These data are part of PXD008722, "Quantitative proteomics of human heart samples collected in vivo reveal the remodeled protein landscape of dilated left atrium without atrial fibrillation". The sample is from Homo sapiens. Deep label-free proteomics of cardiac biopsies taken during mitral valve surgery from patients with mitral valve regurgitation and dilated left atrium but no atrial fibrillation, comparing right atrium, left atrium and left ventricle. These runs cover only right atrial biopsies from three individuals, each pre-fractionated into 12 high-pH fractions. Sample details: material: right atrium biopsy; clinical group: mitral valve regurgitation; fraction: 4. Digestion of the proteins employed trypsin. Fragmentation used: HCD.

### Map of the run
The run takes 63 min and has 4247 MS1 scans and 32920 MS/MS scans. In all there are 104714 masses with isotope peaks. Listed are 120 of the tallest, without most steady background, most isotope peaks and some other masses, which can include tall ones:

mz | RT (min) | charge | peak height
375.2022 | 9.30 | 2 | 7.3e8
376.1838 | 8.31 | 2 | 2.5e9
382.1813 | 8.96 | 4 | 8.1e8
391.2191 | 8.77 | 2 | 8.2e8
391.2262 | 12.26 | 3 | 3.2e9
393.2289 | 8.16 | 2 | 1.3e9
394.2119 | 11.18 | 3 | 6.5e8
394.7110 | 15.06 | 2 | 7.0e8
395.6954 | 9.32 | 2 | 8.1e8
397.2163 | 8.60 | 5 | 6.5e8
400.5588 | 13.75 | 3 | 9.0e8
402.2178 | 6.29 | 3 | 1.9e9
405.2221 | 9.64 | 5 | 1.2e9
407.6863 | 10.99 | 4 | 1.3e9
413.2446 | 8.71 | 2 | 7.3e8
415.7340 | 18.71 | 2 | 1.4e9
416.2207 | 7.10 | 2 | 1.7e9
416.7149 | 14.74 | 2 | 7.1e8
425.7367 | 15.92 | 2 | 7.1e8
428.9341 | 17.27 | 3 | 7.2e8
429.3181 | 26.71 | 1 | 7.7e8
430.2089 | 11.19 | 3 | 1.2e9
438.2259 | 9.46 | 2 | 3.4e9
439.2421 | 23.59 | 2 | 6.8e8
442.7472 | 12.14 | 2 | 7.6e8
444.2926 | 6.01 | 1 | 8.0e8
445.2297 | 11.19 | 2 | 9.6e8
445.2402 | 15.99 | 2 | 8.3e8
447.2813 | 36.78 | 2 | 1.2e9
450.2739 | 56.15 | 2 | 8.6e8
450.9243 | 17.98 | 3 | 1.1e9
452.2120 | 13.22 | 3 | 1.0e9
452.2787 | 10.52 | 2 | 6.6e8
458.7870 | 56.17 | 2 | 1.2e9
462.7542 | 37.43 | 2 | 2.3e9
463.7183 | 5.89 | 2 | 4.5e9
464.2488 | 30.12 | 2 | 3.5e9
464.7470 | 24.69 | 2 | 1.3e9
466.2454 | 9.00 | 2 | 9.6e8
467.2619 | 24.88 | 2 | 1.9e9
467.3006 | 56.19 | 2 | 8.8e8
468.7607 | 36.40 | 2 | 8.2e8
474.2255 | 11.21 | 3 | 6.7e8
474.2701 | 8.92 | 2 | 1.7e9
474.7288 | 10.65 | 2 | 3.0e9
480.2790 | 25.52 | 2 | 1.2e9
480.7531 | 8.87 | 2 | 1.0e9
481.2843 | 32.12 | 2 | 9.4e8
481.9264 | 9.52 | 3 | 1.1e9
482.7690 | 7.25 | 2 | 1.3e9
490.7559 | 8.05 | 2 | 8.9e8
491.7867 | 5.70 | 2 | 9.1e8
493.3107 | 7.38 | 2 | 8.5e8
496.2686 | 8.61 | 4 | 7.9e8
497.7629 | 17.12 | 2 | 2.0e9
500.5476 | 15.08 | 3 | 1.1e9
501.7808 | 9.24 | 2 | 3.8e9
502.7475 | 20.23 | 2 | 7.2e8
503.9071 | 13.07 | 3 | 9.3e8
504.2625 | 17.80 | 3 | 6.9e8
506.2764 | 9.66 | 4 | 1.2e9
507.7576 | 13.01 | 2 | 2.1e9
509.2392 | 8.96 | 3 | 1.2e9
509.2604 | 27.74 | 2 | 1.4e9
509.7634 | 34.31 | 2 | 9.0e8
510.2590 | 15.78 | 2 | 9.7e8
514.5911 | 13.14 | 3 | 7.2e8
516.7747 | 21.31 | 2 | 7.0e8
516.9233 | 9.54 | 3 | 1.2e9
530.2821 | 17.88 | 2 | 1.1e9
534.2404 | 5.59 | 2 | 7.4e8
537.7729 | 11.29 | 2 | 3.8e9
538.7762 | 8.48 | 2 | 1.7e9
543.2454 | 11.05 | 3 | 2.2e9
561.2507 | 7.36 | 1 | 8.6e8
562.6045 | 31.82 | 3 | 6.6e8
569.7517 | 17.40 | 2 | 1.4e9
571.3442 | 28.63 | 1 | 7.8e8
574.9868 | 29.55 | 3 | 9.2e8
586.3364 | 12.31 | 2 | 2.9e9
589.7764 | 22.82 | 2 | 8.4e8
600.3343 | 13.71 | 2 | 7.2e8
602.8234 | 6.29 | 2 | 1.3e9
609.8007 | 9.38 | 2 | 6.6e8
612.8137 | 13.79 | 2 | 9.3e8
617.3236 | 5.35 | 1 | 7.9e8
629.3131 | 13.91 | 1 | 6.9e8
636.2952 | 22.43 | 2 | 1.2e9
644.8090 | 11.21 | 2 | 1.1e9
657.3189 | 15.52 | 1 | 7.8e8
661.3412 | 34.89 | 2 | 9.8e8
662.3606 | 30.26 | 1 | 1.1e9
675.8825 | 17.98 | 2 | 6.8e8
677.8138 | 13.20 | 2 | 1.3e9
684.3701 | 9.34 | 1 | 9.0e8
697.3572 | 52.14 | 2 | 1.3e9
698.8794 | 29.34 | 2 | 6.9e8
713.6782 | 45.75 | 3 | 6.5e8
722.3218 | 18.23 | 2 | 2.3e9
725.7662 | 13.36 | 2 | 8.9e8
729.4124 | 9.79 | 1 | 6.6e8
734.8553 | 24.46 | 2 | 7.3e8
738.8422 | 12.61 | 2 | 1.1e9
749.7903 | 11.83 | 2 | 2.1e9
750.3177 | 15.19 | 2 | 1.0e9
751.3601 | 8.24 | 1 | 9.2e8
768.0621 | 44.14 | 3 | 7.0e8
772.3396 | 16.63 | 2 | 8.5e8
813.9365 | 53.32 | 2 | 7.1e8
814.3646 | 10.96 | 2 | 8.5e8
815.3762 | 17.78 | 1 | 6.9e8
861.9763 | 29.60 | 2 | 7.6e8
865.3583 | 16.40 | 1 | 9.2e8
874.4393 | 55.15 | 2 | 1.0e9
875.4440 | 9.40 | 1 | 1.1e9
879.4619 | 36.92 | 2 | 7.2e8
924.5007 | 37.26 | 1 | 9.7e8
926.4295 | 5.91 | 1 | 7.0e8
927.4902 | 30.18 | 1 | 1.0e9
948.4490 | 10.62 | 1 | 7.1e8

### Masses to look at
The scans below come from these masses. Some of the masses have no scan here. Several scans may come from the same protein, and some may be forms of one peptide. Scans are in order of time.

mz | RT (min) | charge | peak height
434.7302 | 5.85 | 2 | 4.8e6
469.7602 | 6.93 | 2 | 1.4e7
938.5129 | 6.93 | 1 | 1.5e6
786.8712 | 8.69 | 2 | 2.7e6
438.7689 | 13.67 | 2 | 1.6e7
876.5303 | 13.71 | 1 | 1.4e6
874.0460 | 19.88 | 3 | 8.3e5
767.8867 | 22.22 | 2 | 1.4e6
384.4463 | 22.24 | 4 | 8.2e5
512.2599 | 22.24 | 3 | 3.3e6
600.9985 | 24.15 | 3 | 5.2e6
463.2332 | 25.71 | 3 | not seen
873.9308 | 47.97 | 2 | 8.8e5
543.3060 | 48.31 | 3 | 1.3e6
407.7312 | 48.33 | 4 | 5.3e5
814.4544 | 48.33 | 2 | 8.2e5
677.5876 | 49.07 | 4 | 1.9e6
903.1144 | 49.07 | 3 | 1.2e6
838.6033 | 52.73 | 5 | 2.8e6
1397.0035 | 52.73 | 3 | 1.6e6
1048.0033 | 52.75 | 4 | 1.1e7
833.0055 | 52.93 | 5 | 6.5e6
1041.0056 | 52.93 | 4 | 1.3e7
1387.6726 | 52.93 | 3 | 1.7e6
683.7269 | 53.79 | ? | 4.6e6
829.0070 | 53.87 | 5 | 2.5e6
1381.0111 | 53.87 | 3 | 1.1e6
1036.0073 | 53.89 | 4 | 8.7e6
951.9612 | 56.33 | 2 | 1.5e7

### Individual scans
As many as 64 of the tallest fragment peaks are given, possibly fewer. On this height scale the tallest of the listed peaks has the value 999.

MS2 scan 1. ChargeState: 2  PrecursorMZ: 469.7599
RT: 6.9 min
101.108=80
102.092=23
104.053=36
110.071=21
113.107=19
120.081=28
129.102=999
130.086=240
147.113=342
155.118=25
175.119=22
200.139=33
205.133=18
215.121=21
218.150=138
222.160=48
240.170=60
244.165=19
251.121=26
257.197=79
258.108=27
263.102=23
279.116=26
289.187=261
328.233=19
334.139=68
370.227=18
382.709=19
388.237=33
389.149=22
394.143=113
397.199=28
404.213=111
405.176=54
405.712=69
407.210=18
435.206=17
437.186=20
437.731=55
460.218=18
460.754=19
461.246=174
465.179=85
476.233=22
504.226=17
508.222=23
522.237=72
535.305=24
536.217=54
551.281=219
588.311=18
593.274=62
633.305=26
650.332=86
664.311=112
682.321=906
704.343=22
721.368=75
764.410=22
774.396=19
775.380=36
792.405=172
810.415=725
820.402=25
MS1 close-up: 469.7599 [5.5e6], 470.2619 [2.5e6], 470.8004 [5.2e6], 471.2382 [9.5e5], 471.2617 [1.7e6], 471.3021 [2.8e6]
Peaks accounted for: 147.113 -> y1, 218.150 -> y2, 289.187 -> y3, 404.213 -> y4, 551.281 -> y5, 682.321 -> y6, 810.415 -> y7, 405.712 -> y7++, 257.197 -> b2, 388.237 -> b3, 535.305 -> b4, 650.332 -> b5, 721.368 -> b6, 792.405 -> b7, 129.102 -> y1-H2O, 130.086 -> y1-NH3, 200.139 -> y2-H2O, 664.311 -> y6-H2O, 397.199 -> y7-NH3++, 240.170 -> b2-NH3, 370.227 -> b3-H2O, 633.305 -> b5-NH3, 704.343 -> b6-NH3, 774.396 -> b7-H2O, 775.380 -> b7-NH3, 101.108 -> a1, 764.410 -> a7, 460.754 -> parent-H2O++, 461.246 -> parent-NH3++, 251.121 -> MF-CO internal, 258.108 -> DAA internal, 263.102 -> FD internal, 279.116 -> MF internal, 334.139 -> FDA internal, 394.143 -> MFD internal, 405.176 -> FDAA internal, 407.210 -> KMF internal, 465.179 -> MFDA internal, 522.237 -> KMFD internal, 104.053 -> imm(M), 120.081 -> imm(F)
Sequences that fit: {"KKMFDAAK": "very strong"}

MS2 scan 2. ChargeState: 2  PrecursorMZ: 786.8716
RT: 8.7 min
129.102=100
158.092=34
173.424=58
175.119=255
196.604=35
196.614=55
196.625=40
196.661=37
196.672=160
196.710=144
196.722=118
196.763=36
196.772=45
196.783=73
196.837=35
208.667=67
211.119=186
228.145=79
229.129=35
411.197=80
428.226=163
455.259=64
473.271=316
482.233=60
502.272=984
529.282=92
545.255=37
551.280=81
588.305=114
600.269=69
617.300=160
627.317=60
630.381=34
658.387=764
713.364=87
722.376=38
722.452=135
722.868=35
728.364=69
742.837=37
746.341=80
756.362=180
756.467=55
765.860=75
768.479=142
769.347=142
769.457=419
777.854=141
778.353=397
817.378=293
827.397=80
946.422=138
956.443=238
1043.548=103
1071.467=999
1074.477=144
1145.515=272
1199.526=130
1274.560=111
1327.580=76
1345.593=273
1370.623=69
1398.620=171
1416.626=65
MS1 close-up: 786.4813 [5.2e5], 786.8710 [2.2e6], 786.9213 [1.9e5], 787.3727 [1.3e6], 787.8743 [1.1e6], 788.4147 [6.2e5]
Peaks accounted for: 175.119 -> y1, 502.272 -> y4, 617.300 -> y5, 746.341 -> y6, 817.378 -> y7, 946.422 -> y8, 1074.477 -> y9, 1145.515 -> y10, 1274.560 -> y11, 1345.593 -> y12, 228.145 -> b2, 428.226 -> b4, 627.317 -> b6, 756.362 -> b7, 827.397 -> b8, 956.443 -> b9, 1071.467 -> b10, 1199.526 -> b11, 600.269 -> b11++, 1327.580 -> b12, 1398.620 -> b13, 158.092 -> y1-NH3, 229.129 -> y2-NH3, 742.837 -> y13-NH3++, 211.119 -> b2-NH3, 411.197 -> b4-NH3, 482.233 -> b5-NH3, 728.364 -> a7, 1370.623 -> a13, 778.353 -> parent-NH3++
Sequences that fit: {"ARAEAQEAEDQQAR": "very strong"}

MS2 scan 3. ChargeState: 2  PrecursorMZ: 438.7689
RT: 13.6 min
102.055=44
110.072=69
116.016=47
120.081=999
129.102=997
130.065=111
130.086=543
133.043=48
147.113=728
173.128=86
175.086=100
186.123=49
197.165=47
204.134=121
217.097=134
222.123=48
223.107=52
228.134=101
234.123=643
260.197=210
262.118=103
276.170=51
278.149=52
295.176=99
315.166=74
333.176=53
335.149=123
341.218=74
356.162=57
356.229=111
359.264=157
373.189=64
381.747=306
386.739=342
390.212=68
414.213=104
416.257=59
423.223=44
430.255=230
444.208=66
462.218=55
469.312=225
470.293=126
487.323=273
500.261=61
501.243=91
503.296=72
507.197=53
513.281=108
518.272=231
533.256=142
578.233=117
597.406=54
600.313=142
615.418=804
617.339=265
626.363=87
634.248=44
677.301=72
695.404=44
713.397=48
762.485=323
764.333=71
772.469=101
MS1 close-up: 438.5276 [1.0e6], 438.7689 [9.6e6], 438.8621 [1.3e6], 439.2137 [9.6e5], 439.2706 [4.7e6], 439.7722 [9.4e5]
Peaks accounted for: 147.113 -> y1, 260.197 -> y2, 359.264 -> y3, 487.323 -> y4, 615.418 -> y5, 762.485 -> y6, 381.747 -> y6++, 262.118 -> b2, 390.212 -> b3, 518.272 -> b4, 617.339 -> b5, 129.102 -> y1-H2O, 130.086 -> y1-NH3, 469.312 -> y4-H2O, 470.293 -> y4-NH3, 373.189 -> b3-NH3, 500.261 -> b4-H2O, 501.243 -> b4-NH3, 600.313 -> b5-NH3, 713.397 -> b6-NH3, 234.123 -> a2, 430.255 -> parent-NH3++, 228.134 -> QV internal, 276.170 -> FK internal, 341.218 -> QVL internal, 356.229 -> KQV internal, 503.296 -> FKQV internal, 120.081 -> imm(F)
Sequences that fit: {"NFKQVLK": "very strong"}

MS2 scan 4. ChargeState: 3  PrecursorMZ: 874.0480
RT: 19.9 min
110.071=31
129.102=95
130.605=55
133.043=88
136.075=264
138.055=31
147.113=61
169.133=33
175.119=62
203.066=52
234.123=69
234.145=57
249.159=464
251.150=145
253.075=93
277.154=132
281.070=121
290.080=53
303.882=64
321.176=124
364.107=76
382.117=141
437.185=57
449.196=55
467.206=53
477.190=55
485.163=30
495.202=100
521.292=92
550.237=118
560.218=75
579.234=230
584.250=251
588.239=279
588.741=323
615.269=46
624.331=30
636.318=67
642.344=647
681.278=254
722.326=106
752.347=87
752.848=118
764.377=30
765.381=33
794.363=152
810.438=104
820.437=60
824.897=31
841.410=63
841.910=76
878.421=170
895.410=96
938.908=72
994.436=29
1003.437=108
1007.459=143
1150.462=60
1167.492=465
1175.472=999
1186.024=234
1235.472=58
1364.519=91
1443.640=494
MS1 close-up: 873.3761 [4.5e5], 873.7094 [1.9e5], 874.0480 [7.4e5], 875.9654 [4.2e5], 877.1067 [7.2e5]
Peaks accounted for: 147.113 -> y1, 642.344 -> y6, 938.908 -> y17++, 1003.437 -> y18++, 203.066 -> b2, 615.269 -> b6, 129.102 -> y1-H2O, 624.331 -> y6-H2O, 994.436 -> y18-H2O++, 485.163 -> b5-NH3
Sequences that fit: {"N(+0.98)SGQNLEEDM(+15.99)GQSEQKADPPATEK": "weak"}

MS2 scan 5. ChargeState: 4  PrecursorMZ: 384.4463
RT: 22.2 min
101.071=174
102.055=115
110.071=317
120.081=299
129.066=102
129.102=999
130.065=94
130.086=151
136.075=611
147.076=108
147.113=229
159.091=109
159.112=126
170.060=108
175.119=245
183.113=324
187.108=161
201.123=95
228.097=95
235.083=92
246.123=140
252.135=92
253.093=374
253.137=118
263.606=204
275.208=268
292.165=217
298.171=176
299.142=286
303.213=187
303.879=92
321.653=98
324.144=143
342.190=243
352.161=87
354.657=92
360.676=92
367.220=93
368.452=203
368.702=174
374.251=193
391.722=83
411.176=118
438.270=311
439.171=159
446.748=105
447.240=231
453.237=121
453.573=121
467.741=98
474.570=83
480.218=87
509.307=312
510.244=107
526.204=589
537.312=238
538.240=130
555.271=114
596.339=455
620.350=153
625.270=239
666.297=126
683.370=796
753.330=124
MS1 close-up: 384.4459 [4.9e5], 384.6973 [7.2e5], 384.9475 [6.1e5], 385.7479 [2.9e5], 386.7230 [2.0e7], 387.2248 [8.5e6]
Peaks accounted for: 147.113 -> y1, 275.208 -> y2, 438.270 -> y3, 509.307 -> y4, 596.339 -> y5, 683.370 -> y6, 342.190 -> y6++, 391.722 -> y7++, 411.176 -> b3, 526.204 -> b4, 263.606 -> b4++, 625.270 -> b5, 753.330 -> b6, 129.102 -> y1-H2O, 130.086 -> y1-NH3, 446.748 -> y8-H2O++, 447.240 -> y8-NH3++, 246.123 -> a2, 159.112 -> VS-CO internal, 187.108 -> VS internal, 253.093 -> HD internal, 292.165 -> YK internal, 324.144 -> WH internal, 352.161 -> HDV internal, 439.171 -> WHD internal, 480.218 -> HDVQ internal, 538.240 -> WHDV internal, 101.071 -> imm(Q), 110.071 -> imm(H), 136.075 -> imm(Y), 159.091 -> imm(W)
Sequences that fit: {"SWHDVQVSSAYKK": "very strong"}

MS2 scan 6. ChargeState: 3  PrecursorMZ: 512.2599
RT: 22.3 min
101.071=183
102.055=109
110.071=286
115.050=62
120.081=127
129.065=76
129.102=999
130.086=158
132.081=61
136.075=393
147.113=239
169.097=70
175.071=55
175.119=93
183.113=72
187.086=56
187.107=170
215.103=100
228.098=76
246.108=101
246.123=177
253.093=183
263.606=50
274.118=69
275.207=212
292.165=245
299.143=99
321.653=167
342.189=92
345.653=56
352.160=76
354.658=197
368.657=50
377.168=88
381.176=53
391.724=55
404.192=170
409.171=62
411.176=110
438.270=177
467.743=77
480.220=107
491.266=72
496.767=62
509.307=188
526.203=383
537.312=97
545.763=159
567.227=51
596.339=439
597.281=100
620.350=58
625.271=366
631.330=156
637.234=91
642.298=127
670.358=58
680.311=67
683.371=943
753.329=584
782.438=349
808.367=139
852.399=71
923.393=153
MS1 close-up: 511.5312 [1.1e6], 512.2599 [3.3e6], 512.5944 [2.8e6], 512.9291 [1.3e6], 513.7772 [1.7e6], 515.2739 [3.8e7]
The same neutral mass as scan 5, at another charge and at about the same time. Recurring here: scan 5's y1, y2, y3, y4, y5, y6, y6++ and y7++.
Peaks accounted for: 147.113 -> y1, 275.207 -> y2, 438.270 -> y3, 509.307 -> y4, 596.339 -> y5, 683.371 -> y6, 342.189 -> y6++, 782.438 -> y7, 391.724 -> y7++, 631.330 -> y11++, 274.118 -> b2, 411.176 -> b3, 526.203 -> b4, 263.606 -> b4++, 625.271 -> b5, 753.329 -> b6, 377.168 -> b6++, 852.399 -> b7, 129.102 -> y1-H2O, 130.086 -> y1-NH3, 368.657 -> b6-NH3++, 246.123 -> a2, 597.281 -> a5, 169.097 -> VS-H2O internal, 175.071 -> SS internal, 187.107 -> VS internal, 215.103 -> DV internal, 228.098 -> SSA-H2O internal, 246.108 -> SSA internal, 253.093 -> HD internal, 292.165 -> YK internal, 352.160 -> HDV internal, 409.171 -> SSAY internal, 480.220 -> HDVQ internal, 101.071 -> imm(Q), 110.071 -> imm(H), 136.075 -> imm(Y)
Sequences that fit: {"SWHDVQVSSAYKK": "very strong"}

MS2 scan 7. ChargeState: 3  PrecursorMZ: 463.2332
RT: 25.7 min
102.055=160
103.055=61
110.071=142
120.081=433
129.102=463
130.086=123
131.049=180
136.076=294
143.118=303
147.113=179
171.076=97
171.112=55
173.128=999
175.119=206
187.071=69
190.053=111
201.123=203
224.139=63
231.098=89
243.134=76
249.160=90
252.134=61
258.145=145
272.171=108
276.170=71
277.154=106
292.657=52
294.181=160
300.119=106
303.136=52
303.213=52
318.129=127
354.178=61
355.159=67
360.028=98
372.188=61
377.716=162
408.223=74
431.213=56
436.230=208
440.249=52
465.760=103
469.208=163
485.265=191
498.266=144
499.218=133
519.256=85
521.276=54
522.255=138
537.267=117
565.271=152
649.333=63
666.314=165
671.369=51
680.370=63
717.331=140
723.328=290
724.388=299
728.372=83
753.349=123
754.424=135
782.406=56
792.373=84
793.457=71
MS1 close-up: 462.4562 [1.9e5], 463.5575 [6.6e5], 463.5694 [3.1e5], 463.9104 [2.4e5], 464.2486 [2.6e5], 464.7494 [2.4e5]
Peaks accounted for: 175.119 -> y1, 436.230 -> y3, 565.271 -> y4, 666.314 -> y5, 753.349 -> y6, 522.255 -> b4, 102.055 -> imm(E), 120.081 -> imm(F), 136.076 -> imm(Y)
Sequences that fit: {"KTEYISTEFNR": "strong"}

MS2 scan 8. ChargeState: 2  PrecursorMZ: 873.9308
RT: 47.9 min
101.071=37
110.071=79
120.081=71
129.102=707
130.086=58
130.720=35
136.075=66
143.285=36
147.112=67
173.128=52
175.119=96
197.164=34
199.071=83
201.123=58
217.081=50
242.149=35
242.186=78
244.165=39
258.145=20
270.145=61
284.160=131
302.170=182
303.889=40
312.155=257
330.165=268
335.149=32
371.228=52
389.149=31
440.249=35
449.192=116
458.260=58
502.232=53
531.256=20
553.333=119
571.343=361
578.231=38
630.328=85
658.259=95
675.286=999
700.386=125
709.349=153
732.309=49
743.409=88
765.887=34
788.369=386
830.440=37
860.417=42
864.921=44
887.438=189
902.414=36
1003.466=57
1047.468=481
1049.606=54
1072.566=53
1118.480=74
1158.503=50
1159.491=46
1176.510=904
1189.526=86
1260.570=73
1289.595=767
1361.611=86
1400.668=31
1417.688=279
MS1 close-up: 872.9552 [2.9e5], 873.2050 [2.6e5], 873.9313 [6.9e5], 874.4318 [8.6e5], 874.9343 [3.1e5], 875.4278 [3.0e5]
Peaks accounted for: 175.119 -> y1, 335.149 -> y2, 449.192 -> y3, 578.231 -> y4, 675.286 -> y5, 788.369 -> y6, 887.438 -> y7, 1047.468 -> y8, 1176.510 -> y9, 1289.595 -> y10, 1417.688 -> y11, 709.349 -> y11++, 765.887 -> y12++, 217.081 -> b2, 330.165 -> b3, 458.260 -> b4, 571.343 -> b5, 700.386 -> b6, 860.417 -> b7, 1072.566 -> b9, 658.259 -> y5-NH3, 1158.503 -> y9-H2O, 1159.491 -> y9-NH3, 1400.668 -> y11-NH3, 199.071 -> b2-H2O, 312.155 -> b3-H2O, 440.249 -> b4-H2O, 553.333 -> b5-H2O, 302.170 -> a3, 864.921 -> parent-H2O++, 173.128 -> SI-CO internal, 201.123 -> SI internal, 242.186 -> IK internal, 371.228 -> KIE internal, 389.149 -> EC(+57.02)V internal, 502.232 -> IEC(+57.02)V internal, 531.256 -> KIEC(+57.02) internal
Sequences that fit: {"(+42.01)-SSIKIEC(+57.02)VLPENC(+57.02)R": "very strong"}

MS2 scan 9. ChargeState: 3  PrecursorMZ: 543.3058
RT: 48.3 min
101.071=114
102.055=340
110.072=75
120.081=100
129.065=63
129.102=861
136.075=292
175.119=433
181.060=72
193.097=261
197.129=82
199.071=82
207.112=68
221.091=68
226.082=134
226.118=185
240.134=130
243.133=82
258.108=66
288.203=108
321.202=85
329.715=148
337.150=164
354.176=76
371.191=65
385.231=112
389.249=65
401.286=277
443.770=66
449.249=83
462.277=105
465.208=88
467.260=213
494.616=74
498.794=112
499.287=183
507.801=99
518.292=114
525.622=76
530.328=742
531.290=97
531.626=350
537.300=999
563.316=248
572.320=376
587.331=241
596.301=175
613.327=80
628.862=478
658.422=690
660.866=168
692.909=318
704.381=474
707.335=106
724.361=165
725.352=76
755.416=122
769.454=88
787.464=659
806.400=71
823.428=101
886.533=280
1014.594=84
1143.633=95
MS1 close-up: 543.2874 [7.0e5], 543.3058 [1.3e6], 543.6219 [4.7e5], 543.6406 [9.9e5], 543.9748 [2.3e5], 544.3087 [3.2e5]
Peaks accounted for: 658.422 -> y5, 329.715 -> y5++, 886.533 -> y7, 443.770 -> y7++, 1014.594 -> y9, 507.801 -> y9++, 1143.633 -> y10, 572.320 -> y10++, 628.862 -> y11++, 692.909 -> y12++, 462.277 -> y12+++, 129.065 -> b2, 129.102 -> y1-H2O, 321.202 -> y5-NH3++, 498.794 -> y9-H2O++, 499.287 -> y9-NH3++, 563.316 -> y10-H2O++, 226.082 -> b3-H2O, 354.176 -> b4-H2O, 467.260 -> b5-H2O, 596.301 -> b6-H2O, 724.361 -> b8-H2O, 101.071 -> a2, 537.300 -> parent-H2O+++, 243.133 -> IE internal, 258.108 -> EGA internal, 371.191 -> IEGA internal, 102.055 -> imm(E)
Sequences that fit: {"GADKIEGAIDIREIK": "very strong"}

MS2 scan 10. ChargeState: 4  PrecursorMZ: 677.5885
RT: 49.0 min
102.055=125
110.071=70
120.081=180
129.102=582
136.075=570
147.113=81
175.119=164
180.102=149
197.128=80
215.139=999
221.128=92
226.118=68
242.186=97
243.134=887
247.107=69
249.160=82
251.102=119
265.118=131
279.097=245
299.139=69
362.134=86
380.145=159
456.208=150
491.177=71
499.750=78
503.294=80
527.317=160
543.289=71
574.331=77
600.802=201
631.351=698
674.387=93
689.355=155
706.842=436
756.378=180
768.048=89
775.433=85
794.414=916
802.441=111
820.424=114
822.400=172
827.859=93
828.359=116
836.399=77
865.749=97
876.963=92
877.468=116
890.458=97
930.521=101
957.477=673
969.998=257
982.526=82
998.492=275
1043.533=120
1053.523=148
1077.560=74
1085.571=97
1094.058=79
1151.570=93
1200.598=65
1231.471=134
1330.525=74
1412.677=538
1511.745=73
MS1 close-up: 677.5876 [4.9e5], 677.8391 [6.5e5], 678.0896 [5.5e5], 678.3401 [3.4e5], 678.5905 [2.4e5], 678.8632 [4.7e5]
Peaks accounted for: 175.119 -> y1, 503.294 -> y4, 574.331 -> y5, 631.351 -> y6, 794.414 -> y7, 957.477 -> y8, 1085.571 -> y9, 543.289 -> y9++, 1200.598 -> y10, 600.802 -> y10++, 1412.677 -> y12, 706.842 -> y12++, 1511.745 -> y13, 756.378 -> y13++, 820.424 -> y14++, 876.963 -> y15++, 969.998 -> y17++, 1043.533 -> y18++, 1094.058 -> y19++, 1151.570 -> y20++, 768.048 -> y20+++, 822.400 -> y21+++, 243.134 -> b2, 215.139 -> a2, 197.128 -> VP internal, 242.186 -> LK internal, 251.102 -> YD-CO internal, 279.097 -> YD internal, 362.134 -> YDT-H2O internal, 380.145 -> YDT internal, 456.208 -> PN(+0.98)DK internal, 102.055 -> imm(E), 120.081 -> imm(F), 136.075 -> imm(Y), 877.468 -> y15++ isotope
Sequences that fit: {"IEYDTFGELKVPN(+0.98)DKYYGAQTVR": "very strong"}

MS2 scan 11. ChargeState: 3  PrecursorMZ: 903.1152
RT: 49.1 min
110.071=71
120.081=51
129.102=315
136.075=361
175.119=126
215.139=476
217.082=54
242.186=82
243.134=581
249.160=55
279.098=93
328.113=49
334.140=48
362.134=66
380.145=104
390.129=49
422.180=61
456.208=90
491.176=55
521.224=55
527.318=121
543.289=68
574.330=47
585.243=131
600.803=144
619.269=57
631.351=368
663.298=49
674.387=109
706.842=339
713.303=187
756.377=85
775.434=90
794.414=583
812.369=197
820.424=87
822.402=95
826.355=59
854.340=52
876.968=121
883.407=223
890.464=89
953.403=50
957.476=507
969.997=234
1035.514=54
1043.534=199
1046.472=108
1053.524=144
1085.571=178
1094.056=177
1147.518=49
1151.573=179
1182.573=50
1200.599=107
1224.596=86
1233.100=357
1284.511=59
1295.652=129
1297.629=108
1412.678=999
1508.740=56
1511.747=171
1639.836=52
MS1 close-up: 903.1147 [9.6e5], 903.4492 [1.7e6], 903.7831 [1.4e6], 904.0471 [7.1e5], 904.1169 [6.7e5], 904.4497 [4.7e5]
Same neutral mass as scan 10, at another charge and at about the same time. The peaks in common include scan 10's y13++, y14++, y15++, y17++, y18++, y19++, y20++ and y21+++.
Peaks accounted for: 175.119 -> y1, 574.330 -> y5, 631.351 -> y6, 794.414 -> y7, 957.476 -> y8, 1085.571 -> y9, 543.289 -> y9++, 1200.599 -> y10, 600.803 -> y10++, 1412.678 -> y12, 706.842 -> y12++, 1511.747 -> y13, 756.377 -> y13++, 1639.836 -> y14, 820.424 -> y14++, 876.968 -> y15++, 969.997 -> y17++, 1043.534 -> y18++, 1094.056 -> y19++, 1151.573 -> y20++, 1233.100 -> y21++, 822.402 -> y21+++, 1297.629 -> y22++, 243.134 -> b2, 521.224 -> b4, 826.355 -> b7, 1295.652 -> b11, 1224.596 -> y21-NH3++, 215.139 -> a2, 217.082 -> DT internal, 242.186 -> LK internal, 279.098 -> YD internal, 328.113 -> PN(+0.98)D internal, 334.140 -> FGE internal, 362.134 -> YDT-H2O internal, 380.145 -> YDT internal, 456.208 -> PN(+0.98)DK internal, 619.269 -> PN(+0.98)DKY internal, 120.081 -> imm(F), 136.075 -> imm(Y)
Sequences that fit: {"IEYDTFGELKVPN(+0.98)DKYYGAQTVR": "very strong"}

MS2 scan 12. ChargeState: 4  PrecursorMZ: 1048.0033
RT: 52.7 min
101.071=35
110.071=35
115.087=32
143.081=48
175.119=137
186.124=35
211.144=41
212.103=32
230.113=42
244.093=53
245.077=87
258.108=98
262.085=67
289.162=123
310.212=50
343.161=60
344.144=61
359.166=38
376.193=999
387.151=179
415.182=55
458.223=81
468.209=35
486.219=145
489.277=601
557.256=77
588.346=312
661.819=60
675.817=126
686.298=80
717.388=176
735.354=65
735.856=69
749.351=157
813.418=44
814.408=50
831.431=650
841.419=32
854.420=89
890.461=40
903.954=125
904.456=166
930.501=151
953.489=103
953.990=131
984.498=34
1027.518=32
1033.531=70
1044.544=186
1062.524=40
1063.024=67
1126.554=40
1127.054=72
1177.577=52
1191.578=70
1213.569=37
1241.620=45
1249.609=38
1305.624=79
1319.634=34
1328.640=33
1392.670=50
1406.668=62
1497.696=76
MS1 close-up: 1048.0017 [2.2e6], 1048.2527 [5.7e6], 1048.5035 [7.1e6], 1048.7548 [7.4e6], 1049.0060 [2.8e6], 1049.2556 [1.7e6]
Peaks accounted for: 175.119 -> y1, 289.162 -> y2, 376.193 -> y3, 489.277 -> y4, 588.346 -> y5, 717.388 -> y6, 831.431 -> y7, 930.501 -> y8, 1044.544 -> y9, 1191.578 -> y10, 1305.624 -> y11, 1406.668 -> y12, 143.081 -> b2, 258.108 -> b3, 387.151 -> b4, 486.219 -> b5, 557.256 -> b6, 686.298 -> b7, 984.498 -> b10, 1213.569 -> b12, 675.817 -> b13++, 1497.696 -> b14, 749.351 -> b14++, 854.420 -> b16++, 903.954 -> b17++, 953.489 -> b18++, 1062.524 -> b19++, 1126.554 -> b20++, 359.166 -> y3-NH3, 813.418 -> y7-H2O, 814.408 -> y7-NH3, 1027.518 -> y9-NH3, 1241.620 -> y11-CH4SO, 468.209 -> b5-H2O, 1319.634 -> b25-NH3++, 115.087 -> a2, 230.113 -> a3, 458.223 -> a5, 186.124 -> GK internal, 211.144 -> PL internal, 244.093 -> NE internal, 245.077 -> DE internal, 262.085 -> NM(+15.99) internal, 310.212 -> PLV internal, 343.161 -> LND internal, 344.144 -> DEV internal, 415.182 -> ADEV internal, 101.071 -> imm(Q), 110.071 -> imm(H), 904.456 -> b17++ isotope, 953.990 -> b18++ isotope, 1063.024 -> b19++ isotope, 1127.054 -> b20++ isotope
Sequences that fit: {"AADEVAEGKLNDHFPLVVW(+31.99)QTGSGTQTNM(+15.99)NVNEVISNR": "strong"}

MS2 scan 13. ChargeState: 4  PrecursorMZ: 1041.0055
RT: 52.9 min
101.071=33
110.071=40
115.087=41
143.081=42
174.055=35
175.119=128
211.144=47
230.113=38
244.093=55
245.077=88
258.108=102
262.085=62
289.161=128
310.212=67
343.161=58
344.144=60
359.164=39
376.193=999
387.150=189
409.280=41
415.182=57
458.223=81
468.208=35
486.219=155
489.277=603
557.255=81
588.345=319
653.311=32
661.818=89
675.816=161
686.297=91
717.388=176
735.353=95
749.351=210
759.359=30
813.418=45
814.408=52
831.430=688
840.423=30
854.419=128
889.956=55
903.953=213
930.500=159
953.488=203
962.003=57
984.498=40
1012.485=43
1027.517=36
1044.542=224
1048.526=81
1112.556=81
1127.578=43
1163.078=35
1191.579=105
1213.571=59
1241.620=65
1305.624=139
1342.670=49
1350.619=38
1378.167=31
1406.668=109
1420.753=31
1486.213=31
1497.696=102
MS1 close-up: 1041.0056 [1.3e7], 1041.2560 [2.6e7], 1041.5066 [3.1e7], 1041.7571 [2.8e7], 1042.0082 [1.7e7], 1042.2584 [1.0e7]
Against scan 12, the neutral mass is about 27.99 Da lighter. The peaks in common include scan 12's y5, y6, y7, y8, y9, y10, y11 and y12. Shifted by that mass, divided by the ion's charge: scan 12's b19++ to 1048.526, b20++ to 1112.556.
Peaks accounted for: 175.119 -> y1, 289.161 -> y2, 376.193 -> y3, 489.277 -> y4, 588.345 -> y5, 717.388 -> y6, 831.430 -> y7, 930.500 -> y8, 1044.542 -> y9, 1191.579 -> y10, 1305.624 -> y11, 653.311 -> y11++, 1406.668 -> y12, 143.081 -> b2, 258.108 -> b3, 387.150 -> b4, 486.219 -> b5, 557.255 -> b6, 686.297 -> b7, 984.498 -> b10, 1213.571 -> b12, 1350.619 -> b13, 675.816 -> b13++, 1497.696 -> b14, 749.351 -> b14++, 854.419 -> b16++, 903.953 -> b17++, 953.488 -> b18++, 1048.526 -> b19++, 1112.556 -> b20++, 1163.078 -> b21++, 1378.167 -> b26++, 359.164 -> y3-NH3, 813.418 -> y7-H2O, 814.408 -> y7-NH3, 1027.517 -> y9-NH3, 1127.578 -> y10-CH4SO, 1241.620 -> y11-CH4SO, 1342.670 -> y12-CH4SO, 759.359 -> y13-NH3++, 468.208 -> b5-H2O, 115.087 -> a2, 230.113 -> a3, 458.223 -> a5, 211.144 -> PL internal, 244.093 -> NE internal, 245.077 -> DE internal, 262.085 -> NM(+15.99) internal, 310.212 -> PLV internal, 343.161 -> LND internal, 344.144 -> DEV internal, 409.280 -> PLVV internal, 415.182 -> ADEV internal, 101.071 -> imm(Q), 110.071 -> imm(H)
Sequences that fit: {"AADEVAEGKLNDHFPLVVW(+3.99)QTGSGTQTNM(+15.99)NVNEVISNR": "strong"}

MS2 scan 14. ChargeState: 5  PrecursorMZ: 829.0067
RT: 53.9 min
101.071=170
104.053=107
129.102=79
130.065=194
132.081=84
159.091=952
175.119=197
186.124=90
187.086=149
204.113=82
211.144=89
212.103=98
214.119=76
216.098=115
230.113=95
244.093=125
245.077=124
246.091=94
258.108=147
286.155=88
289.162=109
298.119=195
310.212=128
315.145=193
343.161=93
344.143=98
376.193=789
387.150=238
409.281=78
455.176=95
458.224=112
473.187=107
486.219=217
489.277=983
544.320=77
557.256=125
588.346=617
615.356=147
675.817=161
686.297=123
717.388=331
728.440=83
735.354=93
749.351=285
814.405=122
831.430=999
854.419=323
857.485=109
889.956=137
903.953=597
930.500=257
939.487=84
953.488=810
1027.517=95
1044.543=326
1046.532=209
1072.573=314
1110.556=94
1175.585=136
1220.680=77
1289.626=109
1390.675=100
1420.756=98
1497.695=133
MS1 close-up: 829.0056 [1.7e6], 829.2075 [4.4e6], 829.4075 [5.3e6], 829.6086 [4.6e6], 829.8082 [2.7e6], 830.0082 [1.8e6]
Relative to scan 13, the neutral mass is about 20.00 Da lighter. The peaks in common include scan 13's y2, y3, y4, y5, y6, y7, y8 and y9.
Peaks accounted for: 175.119 -> y1, 289.162 -> y2, 376.193 -> y3, 489.277 -> y4, 588.346 -> y5, 717.388 -> y6, 831.430 -> y7, 930.500 -> y8, 1044.543 -> y9, 1175.585 -> y10, 1289.626 -> y11, 1390.675 -> y12, 258.108 -> b3, 387.150 -> b4, 486.219 -> b5, 557.256 -> b6, 686.297 -> b7, 675.817 -> b13++, 1497.695 -> b14, 749.351 -> b14++, 854.419 -> b16++, 903.953 -> b17++, 953.488 -> b18++, 1046.532 -> b19++, 1110.556 -> b20++, 814.405 -> y7-NH3, 1027.517 -> y9-NH3, 230.113 -> a3, 458.224 -> a5, 186.124 -> GK internal, 211.144 -> PL internal, 214.119 -> NV internal, 216.098 -> TN internal, 244.093 -> NE internal, 245.077 -> DE internal, 246.091 -> NM internal, 286.155 -> VW internal, 310.212 -> PLV internal, 315.145 -> WQ internal, 343.161 -> LND internal, 344.143 -> DEV internal, 409.281 -> PLVV internal, 101.071 -> imm(Q), 104.053 -> imm(M), 159.091 -> imm(W)
Sequences that fit: {"AADEVAEGKLNDHFPLVVWQTGSGTQTNMNVNEVISNR": "very strong"}

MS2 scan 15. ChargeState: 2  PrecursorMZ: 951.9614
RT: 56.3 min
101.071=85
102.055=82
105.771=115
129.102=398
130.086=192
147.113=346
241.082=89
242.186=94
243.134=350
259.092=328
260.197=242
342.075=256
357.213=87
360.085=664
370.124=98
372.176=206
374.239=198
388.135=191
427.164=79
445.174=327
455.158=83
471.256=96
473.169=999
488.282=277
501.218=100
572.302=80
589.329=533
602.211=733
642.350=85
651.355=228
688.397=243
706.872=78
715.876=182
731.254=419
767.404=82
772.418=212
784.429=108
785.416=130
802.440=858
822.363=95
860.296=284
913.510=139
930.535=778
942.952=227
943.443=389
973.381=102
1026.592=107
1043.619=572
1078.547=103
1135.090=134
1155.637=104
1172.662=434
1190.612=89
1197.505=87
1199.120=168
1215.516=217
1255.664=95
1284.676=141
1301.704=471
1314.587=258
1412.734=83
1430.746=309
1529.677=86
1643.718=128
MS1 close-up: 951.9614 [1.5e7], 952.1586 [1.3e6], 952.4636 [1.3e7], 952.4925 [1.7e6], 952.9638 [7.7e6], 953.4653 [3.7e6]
Peaks accounted for: 147.113 -> y1, 260.197 -> y2, 374.239 -> y3, 488.282 -> y4, 589.329 -> y5, 688.397 -> y6, 802.440 -> y7, 930.535 -> y8, 1043.619 -> y9, 1172.662 -> y10, 1301.704 -> y11, 651.355 -> y11++, 1430.746 -> y12, 715.876 -> y12++, 772.418 -> y13++, 360.085 -> b3, 473.169 -> b4, 602.211 -> b5, 731.254 -> b6, 860.296 -> b7, 973.381 -> b8, 1215.516 -> b10, 1314.587 -> b11, 1529.677 -> b13, 1643.718 -> b14, 822.363 -> b14++, 129.102 -> y1-H2O, 130.086 -> y1-NH3, 242.186 -> y2-H2O, 357.213 -> y3-NH3, 471.256 -> y4-NH3, 572.302 -> y5-NH3, 784.429 -> y7-H2O, 785.416 -> y7-NH3, 913.510 -> y8-NH3, 1026.592 -> y9-NH3, 1155.637 -> y10-NH3, 1284.676 -> y11-NH3, 642.350 -> y11-H2O++, 1412.734 -> y12-H2O, 706.872 -> y12-H2O++, 342.075 -> b3-H2O, 455.158 -> b4-H2O, 1197.505 -> b10-H2O, 445.174 -> a4, 942.952 -> parent-H2O++, 943.443 -> parent-NH3++, 241.082 -> EE-H2O internal, 243.134 -> EL internal, 259.092 -> EE internal, 370.124 -> EEE-H2O internal, 372.176 -> ELE internal, 388.135 -> EEE internal, 501.218 -> ELEE internal, 102.055 -> imm(E)
Sequences that fit: {"C(+39.99)SELEEELKNVTNNLK": "moderate"}

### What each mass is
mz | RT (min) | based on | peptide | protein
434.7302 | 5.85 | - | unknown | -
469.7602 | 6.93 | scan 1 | KKMFDAAK | TNNI1
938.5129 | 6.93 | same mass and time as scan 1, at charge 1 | KKMFDAAK | TNNI1
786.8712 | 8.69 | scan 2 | ARAEAQEAEDQQAR | PCSK1N
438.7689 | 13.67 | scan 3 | NFKQVLK | CASQ2
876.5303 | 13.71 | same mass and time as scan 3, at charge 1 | NFKQVLK | CASQ2
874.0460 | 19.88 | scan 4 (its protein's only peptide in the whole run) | N(+0.98)SGQNLEEDM(+15.99)GQSEQKADPPATEK (uncertain) | GRPEL1, if the peptide is right (rests on one peptide)
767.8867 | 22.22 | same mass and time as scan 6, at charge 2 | SWHDVQVSSAYKK | a variant or close relative of TPD52L2
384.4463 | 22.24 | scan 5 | SWHDVQVSSAYKK | a variant or close relative of TPD52L2
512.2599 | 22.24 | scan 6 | SWHDVQVSSAYKK | a variant or close relative of TPD52L2
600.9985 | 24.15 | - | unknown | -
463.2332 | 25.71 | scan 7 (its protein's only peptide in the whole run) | KTEYISTEFNR | PAF1 (rests on one peptide)
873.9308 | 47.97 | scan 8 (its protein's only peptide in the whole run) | (+42.01)-SSIKIEC(+57.02)VLPENC(+57.02)R | RGN (rests on one peptide)
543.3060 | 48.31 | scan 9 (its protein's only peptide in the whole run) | GADKIEGAIDIREIK | PLCG1 (rests on one peptide)
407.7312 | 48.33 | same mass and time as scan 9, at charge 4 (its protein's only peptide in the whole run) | GADKIEGAIDIREIK | PLCG1 (rests on one peptide)
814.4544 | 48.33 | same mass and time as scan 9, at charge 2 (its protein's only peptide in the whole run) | GADKIEGAIDIREIK | PLCG1 (rests on one peptide)
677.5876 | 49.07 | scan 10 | IEYDTFGELKVPN(+0.98)DKYYGAQTVR | FH
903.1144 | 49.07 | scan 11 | IEYDTFGELKVPN(+0.98)DKYYGAQTVR | FH
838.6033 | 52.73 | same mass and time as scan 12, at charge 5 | AADEVAEGKLNDHFPLVVW(+31.99)QTGSGTQTNM(+15.99)NVNEVISNR | FH
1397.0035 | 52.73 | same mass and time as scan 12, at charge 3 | AADEVAEGKLNDHFPLVVW(+31.99)QTGSGTQTNM(+15.99)NVNEVISNR | FH
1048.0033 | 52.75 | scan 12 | AADEVAEGKLNDHFPLVVW(+31.99)QTGSGTQTNM(+15.99)NVNEVISNR | FH
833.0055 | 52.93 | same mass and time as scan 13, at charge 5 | AADEVAEGKLNDHFPLVVW(+3.99)QTGSGTQTNM(+15.99)NVNEVISNR | FH
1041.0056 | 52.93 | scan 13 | AADEVAEGKLNDHFPLVVW(+3.99)QTGSGTQTNM(+15.99)NVNEVISNR | FH
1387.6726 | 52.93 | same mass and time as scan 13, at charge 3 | AADEVAEGKLNDHFPLVVW(+3.99)QTGSGTQTNM(+15.99)NVNEVISNR | FH
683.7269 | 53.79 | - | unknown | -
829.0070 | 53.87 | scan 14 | AADEVAEGKLNDHFPLVVWQTGSGTQTNMNVNEVISNR | FH
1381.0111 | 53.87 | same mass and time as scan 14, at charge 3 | AADEVAEGKLNDHFPLVVWQTGSGTQTNMNVNEVISNR | FH
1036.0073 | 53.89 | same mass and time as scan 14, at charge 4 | AADEVAEGKLNDHFPLVVWQTGSGTQTNMNVNEVISNR | FH
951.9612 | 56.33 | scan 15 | C(+39.99)SELEEELKNVTNNLK (uncertain) | TPM3, if the peptide is right

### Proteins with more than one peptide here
- Scans 10, 11, 12, 13 and 14: 2 peptides of Fumarate hydratase, mitochondrial (FH, P07954). These scans cover residues 52-74 and 123-160 of its 510 residues.